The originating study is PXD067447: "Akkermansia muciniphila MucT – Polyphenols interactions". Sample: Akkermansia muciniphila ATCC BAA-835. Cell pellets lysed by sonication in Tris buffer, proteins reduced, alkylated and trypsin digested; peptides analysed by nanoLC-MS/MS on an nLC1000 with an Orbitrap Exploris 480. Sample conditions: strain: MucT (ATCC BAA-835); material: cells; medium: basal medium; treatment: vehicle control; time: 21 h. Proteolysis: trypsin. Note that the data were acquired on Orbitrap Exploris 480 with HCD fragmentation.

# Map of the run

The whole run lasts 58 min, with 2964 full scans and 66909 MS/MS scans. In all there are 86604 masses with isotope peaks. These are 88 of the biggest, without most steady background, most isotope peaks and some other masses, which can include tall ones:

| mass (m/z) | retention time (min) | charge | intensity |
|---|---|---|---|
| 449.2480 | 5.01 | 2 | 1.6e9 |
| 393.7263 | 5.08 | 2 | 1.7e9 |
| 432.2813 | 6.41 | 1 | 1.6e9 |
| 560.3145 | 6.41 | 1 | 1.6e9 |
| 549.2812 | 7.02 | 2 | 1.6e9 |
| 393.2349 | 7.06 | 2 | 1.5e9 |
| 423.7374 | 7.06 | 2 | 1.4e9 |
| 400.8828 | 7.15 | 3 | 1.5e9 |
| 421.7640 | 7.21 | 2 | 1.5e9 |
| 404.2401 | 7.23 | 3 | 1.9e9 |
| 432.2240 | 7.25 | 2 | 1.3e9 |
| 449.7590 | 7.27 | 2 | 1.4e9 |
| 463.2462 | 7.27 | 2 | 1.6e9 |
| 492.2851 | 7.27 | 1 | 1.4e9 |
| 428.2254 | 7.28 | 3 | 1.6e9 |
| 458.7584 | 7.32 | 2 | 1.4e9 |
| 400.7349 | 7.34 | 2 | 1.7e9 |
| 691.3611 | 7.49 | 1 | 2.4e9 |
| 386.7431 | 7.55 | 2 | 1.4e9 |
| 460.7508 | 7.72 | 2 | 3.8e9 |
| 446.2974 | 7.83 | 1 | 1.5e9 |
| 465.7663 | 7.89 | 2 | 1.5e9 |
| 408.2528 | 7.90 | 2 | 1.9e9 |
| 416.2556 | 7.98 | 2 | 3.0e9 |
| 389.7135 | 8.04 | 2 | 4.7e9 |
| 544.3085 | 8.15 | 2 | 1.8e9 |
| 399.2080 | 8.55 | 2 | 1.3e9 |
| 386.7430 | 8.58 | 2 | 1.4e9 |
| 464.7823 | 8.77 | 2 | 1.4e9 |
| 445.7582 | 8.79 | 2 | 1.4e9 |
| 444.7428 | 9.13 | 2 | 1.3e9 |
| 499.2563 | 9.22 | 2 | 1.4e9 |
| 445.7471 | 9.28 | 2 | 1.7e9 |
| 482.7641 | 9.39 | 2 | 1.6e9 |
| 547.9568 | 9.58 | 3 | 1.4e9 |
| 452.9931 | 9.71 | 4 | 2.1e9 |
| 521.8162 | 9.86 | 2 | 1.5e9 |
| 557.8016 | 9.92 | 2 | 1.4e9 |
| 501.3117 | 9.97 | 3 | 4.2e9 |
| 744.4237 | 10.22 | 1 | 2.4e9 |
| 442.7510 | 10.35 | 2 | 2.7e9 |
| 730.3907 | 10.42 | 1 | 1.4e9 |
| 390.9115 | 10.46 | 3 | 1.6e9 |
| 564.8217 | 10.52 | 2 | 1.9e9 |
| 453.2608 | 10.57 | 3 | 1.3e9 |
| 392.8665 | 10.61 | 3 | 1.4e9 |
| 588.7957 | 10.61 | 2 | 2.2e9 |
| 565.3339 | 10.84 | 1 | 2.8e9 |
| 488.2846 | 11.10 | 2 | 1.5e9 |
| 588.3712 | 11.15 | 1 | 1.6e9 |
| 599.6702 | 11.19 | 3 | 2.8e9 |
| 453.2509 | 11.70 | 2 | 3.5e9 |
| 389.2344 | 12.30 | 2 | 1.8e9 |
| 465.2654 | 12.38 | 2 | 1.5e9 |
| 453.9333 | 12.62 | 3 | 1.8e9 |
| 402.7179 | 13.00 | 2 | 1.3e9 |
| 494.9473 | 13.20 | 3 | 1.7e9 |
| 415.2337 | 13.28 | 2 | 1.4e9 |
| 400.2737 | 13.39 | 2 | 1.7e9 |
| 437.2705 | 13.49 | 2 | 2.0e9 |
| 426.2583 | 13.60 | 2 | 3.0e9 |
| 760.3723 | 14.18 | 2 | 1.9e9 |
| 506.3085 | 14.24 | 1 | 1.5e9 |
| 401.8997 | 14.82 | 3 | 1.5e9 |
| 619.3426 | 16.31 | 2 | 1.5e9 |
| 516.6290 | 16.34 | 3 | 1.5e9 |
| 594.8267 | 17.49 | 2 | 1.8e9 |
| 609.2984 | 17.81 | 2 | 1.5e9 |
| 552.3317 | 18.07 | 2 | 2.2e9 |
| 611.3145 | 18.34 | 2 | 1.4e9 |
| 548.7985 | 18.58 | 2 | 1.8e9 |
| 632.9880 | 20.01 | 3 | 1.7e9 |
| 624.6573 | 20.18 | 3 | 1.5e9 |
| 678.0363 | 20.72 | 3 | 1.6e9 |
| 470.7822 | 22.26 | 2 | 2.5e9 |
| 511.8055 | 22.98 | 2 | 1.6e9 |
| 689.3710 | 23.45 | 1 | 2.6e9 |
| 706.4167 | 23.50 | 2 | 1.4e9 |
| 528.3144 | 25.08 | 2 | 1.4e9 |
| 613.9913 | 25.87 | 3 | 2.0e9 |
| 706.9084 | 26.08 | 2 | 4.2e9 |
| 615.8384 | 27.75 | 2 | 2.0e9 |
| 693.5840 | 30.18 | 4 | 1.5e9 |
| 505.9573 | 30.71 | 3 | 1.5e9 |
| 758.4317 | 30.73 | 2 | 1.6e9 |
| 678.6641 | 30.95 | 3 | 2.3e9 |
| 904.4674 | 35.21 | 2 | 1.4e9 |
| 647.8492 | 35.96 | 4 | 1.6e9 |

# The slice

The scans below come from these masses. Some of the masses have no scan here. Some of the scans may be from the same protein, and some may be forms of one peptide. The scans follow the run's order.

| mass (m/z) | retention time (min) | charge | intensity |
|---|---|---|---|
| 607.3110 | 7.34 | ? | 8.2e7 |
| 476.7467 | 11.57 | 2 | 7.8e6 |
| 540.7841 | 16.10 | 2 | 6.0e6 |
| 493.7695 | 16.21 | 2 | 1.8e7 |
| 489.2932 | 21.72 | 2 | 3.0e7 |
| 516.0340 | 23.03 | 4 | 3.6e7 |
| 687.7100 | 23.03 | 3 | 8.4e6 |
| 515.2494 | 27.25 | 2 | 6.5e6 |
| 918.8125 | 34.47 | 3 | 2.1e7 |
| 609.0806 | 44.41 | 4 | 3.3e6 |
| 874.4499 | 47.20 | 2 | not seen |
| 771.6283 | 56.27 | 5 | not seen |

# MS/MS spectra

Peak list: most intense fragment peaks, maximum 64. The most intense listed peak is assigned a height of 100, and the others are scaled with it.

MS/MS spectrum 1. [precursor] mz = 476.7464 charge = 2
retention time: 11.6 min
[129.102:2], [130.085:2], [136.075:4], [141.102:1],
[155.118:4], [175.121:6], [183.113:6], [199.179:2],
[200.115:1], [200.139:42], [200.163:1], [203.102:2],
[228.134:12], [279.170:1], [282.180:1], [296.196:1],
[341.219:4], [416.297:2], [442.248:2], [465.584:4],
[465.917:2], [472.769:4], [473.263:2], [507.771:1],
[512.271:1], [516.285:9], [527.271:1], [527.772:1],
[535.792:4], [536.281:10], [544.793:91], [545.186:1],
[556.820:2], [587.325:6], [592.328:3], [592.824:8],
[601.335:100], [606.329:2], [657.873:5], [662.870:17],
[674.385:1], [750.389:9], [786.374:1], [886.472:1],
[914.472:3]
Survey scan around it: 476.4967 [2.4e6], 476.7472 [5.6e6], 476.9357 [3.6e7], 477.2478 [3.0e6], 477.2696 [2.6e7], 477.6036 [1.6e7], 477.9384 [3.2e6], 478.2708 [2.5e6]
Best match: TTYANINR
Conf.: highly likely, 90%
Fragment ions: 136.08: imm(Y), 175.12: y1, 203.10: b2, 516.29: y4, 587.33: y5, 750.39: y6

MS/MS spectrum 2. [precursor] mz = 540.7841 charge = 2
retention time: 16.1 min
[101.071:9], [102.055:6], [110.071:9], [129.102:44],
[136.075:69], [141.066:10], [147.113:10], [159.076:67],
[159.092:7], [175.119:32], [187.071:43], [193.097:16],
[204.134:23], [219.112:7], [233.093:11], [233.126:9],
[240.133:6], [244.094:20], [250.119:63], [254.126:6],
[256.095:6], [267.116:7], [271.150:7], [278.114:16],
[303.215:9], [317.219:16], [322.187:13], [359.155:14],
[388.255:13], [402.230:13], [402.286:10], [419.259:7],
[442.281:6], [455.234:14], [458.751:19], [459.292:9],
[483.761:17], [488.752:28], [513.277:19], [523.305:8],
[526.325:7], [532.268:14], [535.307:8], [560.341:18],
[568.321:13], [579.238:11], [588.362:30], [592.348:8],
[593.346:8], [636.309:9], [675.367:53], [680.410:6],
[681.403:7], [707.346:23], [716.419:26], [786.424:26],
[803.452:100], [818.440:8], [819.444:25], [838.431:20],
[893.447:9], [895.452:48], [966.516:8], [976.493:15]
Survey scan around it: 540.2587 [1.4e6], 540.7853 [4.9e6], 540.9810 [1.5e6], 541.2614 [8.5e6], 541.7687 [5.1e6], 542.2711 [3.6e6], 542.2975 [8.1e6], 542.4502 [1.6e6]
Best match: NYSQWVKR
Conf.: almost certain, 99%
Fragment ions: 101.07: imm(Q), 136.08: imm(Y), 159.09: imm(W), 175.12: y1, 250.12: a2, 278.11: b2, 303.22: y2, 402.23: y6++, 402.29: y3, 483.76: y7++, 532.27: parent-NH3++, 588.36: y4, 716.42: y5, 786.42: y6-NH3, 803.45: y6, 966.52: y7
Likely also present: DAGYDTAAIGK (2+), giving 147.11: y1, 187.07: b2, 204.13: y2, 244.09: b3, 317.22: y3, 388.26: y4, 459.29: y5, 560.34: y6, 675.37: y7, 838.43: y8, 895.45: y9

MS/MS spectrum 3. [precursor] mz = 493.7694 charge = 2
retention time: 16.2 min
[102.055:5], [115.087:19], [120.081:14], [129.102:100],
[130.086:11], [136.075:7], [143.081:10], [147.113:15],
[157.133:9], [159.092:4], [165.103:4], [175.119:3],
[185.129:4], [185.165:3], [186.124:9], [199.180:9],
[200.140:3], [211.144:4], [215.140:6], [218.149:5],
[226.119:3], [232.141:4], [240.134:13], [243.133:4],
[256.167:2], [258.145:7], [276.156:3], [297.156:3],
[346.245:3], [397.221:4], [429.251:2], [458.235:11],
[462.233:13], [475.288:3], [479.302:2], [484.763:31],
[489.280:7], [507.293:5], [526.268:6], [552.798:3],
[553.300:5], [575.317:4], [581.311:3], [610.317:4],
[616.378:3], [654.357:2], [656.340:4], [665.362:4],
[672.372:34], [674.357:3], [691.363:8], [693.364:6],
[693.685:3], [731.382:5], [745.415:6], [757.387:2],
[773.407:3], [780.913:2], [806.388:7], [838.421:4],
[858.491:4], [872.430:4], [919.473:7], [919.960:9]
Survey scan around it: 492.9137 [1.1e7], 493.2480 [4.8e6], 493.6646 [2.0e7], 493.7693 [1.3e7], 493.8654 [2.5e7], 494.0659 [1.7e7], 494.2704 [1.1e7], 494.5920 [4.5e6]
Best match: EGKPIWEK
Conf.: almost certain, 99%
Fragment ions: 102.06: a1, 129.10: y1-H2O, 130.09: y1-NH3, 147.11: y1, 159.09: imm(W), 258.15: y2-H2O, 276.16: y2, 297.16: b3-H2O, 397.22: internal-PIW, 429.25: y7++, 462.23: y3, 484.76: parent-H2O++, 507.29: b5-H2O, 526.27: internal-PIWE, 575.32: y4, 654.36: y5-H2O, 672.37: y5, 693.36: b6-H2O

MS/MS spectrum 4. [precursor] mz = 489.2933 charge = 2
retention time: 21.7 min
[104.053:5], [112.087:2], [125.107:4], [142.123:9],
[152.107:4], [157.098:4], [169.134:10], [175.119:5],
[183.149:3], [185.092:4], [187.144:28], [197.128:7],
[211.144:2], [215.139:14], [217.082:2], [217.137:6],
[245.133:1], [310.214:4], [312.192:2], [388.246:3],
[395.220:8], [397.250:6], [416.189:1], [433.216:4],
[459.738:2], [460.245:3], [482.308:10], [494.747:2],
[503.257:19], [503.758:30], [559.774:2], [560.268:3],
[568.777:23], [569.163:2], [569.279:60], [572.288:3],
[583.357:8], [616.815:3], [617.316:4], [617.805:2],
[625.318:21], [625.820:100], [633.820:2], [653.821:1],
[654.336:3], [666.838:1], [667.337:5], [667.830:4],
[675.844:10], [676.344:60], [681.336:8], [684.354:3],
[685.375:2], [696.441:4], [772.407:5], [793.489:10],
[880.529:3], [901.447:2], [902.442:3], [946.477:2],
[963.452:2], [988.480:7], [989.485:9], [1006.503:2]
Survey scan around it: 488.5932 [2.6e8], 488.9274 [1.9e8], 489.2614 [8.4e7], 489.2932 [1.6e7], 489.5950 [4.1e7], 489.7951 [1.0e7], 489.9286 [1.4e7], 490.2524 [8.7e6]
Best match: PSPLTPLPR
Conf.: highly likely, 85%
Other candidates: something unlisted [less likely, 15%]
Fragment ions: 112.09: imm(R-NH3), 157.10: a2, 175.12: y1, 185.09: b2, 388.25: y7-H2O++, 397.25: y7++, 482.31: y4, 583.36: y5, 696.44: y6, 793.49: y7, 880.53: y8

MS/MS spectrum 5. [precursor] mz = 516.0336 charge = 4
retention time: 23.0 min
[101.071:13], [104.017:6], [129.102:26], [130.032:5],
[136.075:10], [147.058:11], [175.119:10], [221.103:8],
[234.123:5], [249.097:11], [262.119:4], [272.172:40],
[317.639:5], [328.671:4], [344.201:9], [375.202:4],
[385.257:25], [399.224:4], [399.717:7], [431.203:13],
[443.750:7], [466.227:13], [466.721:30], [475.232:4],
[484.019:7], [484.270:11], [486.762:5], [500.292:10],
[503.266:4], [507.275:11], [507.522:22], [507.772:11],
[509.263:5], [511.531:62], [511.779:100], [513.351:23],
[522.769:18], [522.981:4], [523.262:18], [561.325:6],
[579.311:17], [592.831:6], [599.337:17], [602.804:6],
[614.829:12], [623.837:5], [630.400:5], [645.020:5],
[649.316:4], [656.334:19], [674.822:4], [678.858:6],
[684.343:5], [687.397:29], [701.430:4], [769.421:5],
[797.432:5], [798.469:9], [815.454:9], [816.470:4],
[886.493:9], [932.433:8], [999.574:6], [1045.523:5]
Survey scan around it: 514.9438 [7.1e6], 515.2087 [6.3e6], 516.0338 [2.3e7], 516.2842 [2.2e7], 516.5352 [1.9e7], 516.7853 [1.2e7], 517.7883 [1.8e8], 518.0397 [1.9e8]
Best match: QHNDRINAILAQC[Propionamide]KLPR
Conf.: highly likely, 90%
Fragment ions: 101.07: a1, 175.12: y1, 249.10: b2-NH3, 272.17: y2, 317.64: b5-NH3++, 344.20: y5++, 385.26: y3, 399.72: y6-NH3++, 431.20: b7-NH3++, 443.75: y7++, 466.23: b8-H2O++, 466.72: b8-NH3++, 475.23: b8++, 484.02: y16++++, 484.27: y16++++ M+1, 500.29: y8++, 511.53: parent-H2O++++, 511.78: parent-NH3++++, 513.35: y4, 522.77: b9-H2O++, 522.98: y13+++, 523.26: b9-NH3++, 561.33: y14+++, 579.31: b10-H2O++, 599.34: y15+++, 614.83: b11-H2O++, 623.84: b11++, 645.02: y16+++, 678.86: b12-H2O++, 687.40: y5, 815.45: y6, 886.49: y7, 932.43: b8-NH3, 999.57: y8, 1045.52: b9-NH3

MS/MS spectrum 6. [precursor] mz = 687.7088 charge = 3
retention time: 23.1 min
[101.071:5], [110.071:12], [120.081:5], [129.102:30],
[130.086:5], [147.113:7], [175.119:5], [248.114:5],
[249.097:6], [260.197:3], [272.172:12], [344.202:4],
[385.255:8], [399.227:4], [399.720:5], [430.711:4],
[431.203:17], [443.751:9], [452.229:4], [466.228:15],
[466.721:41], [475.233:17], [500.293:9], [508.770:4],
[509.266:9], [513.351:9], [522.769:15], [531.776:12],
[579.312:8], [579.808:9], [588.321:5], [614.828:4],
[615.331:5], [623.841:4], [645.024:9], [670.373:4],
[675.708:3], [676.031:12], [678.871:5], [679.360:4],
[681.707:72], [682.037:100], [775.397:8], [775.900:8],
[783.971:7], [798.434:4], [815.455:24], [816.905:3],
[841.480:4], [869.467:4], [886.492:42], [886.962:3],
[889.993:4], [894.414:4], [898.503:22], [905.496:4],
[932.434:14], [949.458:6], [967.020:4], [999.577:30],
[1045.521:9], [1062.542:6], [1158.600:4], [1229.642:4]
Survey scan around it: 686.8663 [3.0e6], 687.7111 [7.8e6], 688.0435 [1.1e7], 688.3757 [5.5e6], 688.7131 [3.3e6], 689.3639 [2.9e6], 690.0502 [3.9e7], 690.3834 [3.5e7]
Same neutral mass as scan 5, in a different charge state and at about the same time. Shared peaks include that scan's y4, y5++, y6, y7, y7++, y8, y8++ and y16+++.
Best match: QHNDRINAILAQC[Propionamide]KLPR
Conf.: highly likely, 90%
Fragment ions: 101.07: a1, 110.07: imm(H), 175.12: y1, 248.11: b2-H2O, 249.10: b2-NH3, 272.17: y2, 344.20: y5++, 385.26: y3, 399.72: y6-NH3++, 430.71: b7-H2O++, 431.20: b7-NH3++, 443.75: y7++, 466.23: b8-H2O++, 466.72: b8-NH3++, 475.23: b8++, 500.29: y8++, 513.35: y4, 522.77: b9-H2O++, 531.78: b9++, 579.31: b10-H2O++, 579.81: b10-NH3++, 588.32: b10++, 614.83: b11-H2O++, 615.33: b11-H2O++ M+1, 623.84: b11++, 645.02: y16+++, 670.37: y5-NH3, 681.71: parent-H2O+++, 682.04: parent-NH3+++, 783.97: y13++, 798.43: y6-NH3, 815.46: y6, 841.48: y14++, 869.47: y7-NH3, 886.49: y7, 886.96: b15-NH3++, 889.99: y15-NH3++, 898.50: y15++, 932.43: b8-NH3, 949.46: b8, 999.58: y8, 1045.52: b9-NH3, 1062.54: b9, 1158.60: b10-NH3, 1229.64: b11-NH3

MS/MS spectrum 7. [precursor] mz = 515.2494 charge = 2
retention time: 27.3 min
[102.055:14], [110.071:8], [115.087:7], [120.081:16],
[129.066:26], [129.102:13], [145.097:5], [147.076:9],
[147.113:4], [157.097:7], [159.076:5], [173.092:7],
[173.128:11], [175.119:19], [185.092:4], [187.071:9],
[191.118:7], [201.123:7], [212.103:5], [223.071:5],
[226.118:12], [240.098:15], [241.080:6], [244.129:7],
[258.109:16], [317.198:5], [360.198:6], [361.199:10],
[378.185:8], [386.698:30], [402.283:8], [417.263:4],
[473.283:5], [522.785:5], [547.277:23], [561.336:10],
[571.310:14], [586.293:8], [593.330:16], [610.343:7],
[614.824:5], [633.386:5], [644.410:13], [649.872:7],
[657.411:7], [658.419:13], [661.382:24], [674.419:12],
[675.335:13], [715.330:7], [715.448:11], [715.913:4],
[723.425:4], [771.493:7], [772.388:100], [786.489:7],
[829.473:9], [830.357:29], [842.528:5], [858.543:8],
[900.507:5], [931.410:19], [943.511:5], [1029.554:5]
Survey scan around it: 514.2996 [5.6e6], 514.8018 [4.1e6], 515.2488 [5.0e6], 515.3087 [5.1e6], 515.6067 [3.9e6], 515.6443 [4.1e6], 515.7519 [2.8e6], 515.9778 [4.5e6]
Best match: EQPQWWR
Conf.: almost certain, 99%
Fragment ions: 102.06: a1, 175.12: y1, 240.10: b2-H2O, 241.08: b2-NH3, 258.11: b2, 361.20: y2, 378.19: y5-NH3++, 386.70: y5++, 547.28: y3, 675.34: y4, 772.39: y5

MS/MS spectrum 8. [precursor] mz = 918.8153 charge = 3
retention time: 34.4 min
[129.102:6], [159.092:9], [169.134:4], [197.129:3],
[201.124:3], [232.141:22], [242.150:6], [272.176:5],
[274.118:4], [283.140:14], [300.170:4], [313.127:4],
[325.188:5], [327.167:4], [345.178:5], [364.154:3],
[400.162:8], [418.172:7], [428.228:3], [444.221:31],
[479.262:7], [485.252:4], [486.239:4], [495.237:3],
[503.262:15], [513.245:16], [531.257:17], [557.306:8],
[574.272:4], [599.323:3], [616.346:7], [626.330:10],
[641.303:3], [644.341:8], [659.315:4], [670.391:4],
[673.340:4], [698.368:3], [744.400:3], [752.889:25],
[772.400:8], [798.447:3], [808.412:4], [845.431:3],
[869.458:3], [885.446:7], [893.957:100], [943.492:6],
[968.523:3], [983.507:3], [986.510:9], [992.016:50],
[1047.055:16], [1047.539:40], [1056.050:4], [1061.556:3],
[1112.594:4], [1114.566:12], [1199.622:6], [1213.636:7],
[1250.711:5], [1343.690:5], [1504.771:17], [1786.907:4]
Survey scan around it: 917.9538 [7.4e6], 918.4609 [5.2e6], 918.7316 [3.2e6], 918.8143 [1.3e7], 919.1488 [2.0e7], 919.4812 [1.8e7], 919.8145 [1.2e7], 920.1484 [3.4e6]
Best match: LSGSWIQPVPGQPGHVQGMQLLPDGR
Conf.: almost certain, 99%
Fragment ions: 159.09: imm(W), 169.13: internal-PV-CO, 197.13: internal-PV, 201.12: b2, 232.14: y2, 242.15: internal-IQ, 272.18: internal-WI-CO, 274.12: internal-SW, 283.14: internal-PGQ, 300.17: internal-WI, 325.19: internal-QPV, 327.17: b4-H2O, 345.18: b4, 418.17: internal-SGSW, 428.23: internal-WIQ, 444.22: y4, 479.26: internal-PVPGQ, 503.26: a5, 513.25: b5-H2O, 531.26: b5, 557.31: y5, 574.27: internal-PGQPGH, 616.35: a6, 626.33: b6-H2O, 644.34: b6, 670.39: y6, 744.40: a7, 752.89: y14++, 772.40: b7, 798.45: y7, 808.41: y15-NH3++, 845.43: y16++, 869.46: b8, 885.45: y17-NH3++, 893.96: y17++, 943.49: y18++, 968.52: b9, 983.51: y19-NH3++, 986.51: y9, 992.02: y19++, 1047.54: y20-NH3++, 1056.05: y20++, 1112.59: y21++, 1114.57: y10, 1213.64: y11, 1504.77: y14, 1786.91: y17

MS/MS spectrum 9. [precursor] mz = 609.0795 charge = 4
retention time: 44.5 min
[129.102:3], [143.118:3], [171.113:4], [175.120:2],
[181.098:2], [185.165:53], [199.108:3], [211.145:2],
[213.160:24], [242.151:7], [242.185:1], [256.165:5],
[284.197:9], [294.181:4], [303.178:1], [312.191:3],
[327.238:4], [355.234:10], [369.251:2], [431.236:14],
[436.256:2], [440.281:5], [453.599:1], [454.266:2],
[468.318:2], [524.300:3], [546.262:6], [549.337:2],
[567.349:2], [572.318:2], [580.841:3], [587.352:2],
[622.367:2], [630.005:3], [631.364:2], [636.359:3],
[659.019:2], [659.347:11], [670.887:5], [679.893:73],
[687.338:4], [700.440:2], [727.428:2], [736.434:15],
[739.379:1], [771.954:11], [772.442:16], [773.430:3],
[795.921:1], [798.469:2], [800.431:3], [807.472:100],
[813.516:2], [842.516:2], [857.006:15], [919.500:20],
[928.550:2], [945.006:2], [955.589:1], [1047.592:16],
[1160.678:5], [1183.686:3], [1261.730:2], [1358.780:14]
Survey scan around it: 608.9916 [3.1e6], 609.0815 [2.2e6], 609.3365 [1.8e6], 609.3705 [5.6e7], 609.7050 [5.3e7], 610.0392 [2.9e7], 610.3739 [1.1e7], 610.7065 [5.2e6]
Best match: MTIISPSLLAADFSRIGEEARR
Conf.: about even, 60%
Other candidates: something unlisted [about even, 40%]
Fragment ions: 175.12: y1, 630.01: y17+++, 659.02: y18+++, 739.38: y13++, 795.92: y14++
Likely also present: IVAALPTIKFLLDQGAR (3+), giving 213.16: b2, 284.20: b3, 303.18: y3, 355.23: b4, 431.24: y4, 468.32: b5, 546.26: y5, 659.35: y6, 919.50: y8, 1047.59: y9, 1160.68: y10, 1261.73: y11, 1358.78: y12

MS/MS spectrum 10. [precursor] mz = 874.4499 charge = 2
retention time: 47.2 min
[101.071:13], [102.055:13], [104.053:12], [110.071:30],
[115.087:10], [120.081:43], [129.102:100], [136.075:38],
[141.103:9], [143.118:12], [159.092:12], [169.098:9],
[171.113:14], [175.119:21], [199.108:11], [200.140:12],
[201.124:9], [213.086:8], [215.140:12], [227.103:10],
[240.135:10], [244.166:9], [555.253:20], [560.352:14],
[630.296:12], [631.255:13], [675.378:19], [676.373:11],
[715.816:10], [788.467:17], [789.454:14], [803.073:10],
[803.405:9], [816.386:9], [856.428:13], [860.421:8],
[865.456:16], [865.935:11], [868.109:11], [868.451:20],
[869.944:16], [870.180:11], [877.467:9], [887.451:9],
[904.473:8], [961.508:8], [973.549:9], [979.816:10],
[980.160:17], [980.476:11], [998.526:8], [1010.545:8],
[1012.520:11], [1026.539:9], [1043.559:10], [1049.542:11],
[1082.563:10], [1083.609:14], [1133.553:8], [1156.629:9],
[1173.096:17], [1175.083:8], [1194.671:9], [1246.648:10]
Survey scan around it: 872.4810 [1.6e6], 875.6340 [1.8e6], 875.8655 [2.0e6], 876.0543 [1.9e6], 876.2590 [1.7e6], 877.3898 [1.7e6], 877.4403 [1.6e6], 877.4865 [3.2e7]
Best match: not identified

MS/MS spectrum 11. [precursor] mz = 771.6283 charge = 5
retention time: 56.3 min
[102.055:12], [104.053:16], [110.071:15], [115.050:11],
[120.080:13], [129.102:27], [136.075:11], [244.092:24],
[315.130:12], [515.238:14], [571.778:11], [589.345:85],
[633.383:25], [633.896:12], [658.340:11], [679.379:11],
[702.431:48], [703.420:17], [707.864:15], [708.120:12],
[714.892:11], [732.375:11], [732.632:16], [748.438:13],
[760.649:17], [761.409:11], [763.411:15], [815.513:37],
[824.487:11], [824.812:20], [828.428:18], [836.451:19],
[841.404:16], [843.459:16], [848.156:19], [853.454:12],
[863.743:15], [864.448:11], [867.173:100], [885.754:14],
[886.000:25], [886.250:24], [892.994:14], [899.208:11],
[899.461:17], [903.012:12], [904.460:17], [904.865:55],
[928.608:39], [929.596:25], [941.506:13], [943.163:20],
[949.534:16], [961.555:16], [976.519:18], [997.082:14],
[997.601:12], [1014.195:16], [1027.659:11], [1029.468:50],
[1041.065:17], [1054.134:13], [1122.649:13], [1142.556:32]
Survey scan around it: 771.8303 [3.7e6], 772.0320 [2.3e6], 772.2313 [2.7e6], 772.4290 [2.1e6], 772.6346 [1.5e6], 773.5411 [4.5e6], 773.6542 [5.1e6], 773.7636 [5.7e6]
Best match: GGEAPEKTAMGILGAVEHLLVRFPDTHVLLLGIFPR
Conf.: almost certain, 99%
Fragment ions: 102.06: imm(E), 104.05: imm(M), 110.07: imm(H), 115.05: b2, 120.08: imm(F), 244.09: b3, 315.13: b4, 515.24: b11++, 571.78: b12++, 589.35: y5, 633.38: y11++, 702.43: y6, 748.44: y19+++, 815.51: y7, 824.49: y21+++, 841.40: b9, 848.16: y22+++, 867.17: y23+++, 904.87: y24+++, 928.61: y8, 943.16: b27+++, 961.56: y26+++, 997.08: y17++, 1027.66: y9, 1029.47: b11, 1142.56: b12

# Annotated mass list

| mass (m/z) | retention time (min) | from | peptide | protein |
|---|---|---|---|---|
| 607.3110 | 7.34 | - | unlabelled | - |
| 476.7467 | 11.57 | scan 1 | TTYANINR | Lipolytic protein G-D-S-L family (B2UL80) |
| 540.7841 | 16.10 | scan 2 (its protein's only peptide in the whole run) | NYSQWVKR | Glycosyltransferase RgtA/B/C/D-like domain-containing protein (B2UPK3) (rests on one peptide) |
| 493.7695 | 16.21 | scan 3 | EGKPIWEK | Lipolytic protein G-D-S-L family (B2UL80) |
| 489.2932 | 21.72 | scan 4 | PSPLTPLPR | Lipolytic protein G-D-S-L family (B2UL80) |
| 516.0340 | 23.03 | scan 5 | QHNDRINAILAQC[Propionamide]KLPR | Lipolytic protein G-D-S-L family (B2UL80) |
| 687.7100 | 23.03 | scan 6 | QHNDRINAILAQC[Propionamide]KLPR | Lipolytic protein G-D-S-L family (B2UL80) |
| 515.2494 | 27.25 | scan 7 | EQPQWWR | Lipolytic protein G-D-S-L family (B2UL80) |
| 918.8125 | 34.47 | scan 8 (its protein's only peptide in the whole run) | LSGSWIQPVPGQPGHVQGMQLLPDGR | Lipocalin-like domain-containing protein (B2URE2) (rests on one peptide) |
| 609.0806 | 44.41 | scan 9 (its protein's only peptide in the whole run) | MTIISPSLLAADFSRIGEEARR (uncertain) | rpe, if the peptide is right (rests on one peptide) |
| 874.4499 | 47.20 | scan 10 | unlabelled | - |
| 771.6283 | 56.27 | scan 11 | GGEAPEKTAMGILGAVEHLLVRFPDTHVLLLGIFPR | Lipolytic protein G-D-S-L family (B2UL80) |

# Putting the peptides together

- Scans 1, 3, 4, 5, 6, 7 and 11: 6 peptides of Lipolytic protein G-D-S-L family (Amuc_0022, B2UL80). These scans cover residues 21-36, 67-74, 126-161 and 171-195 of its 236 residues.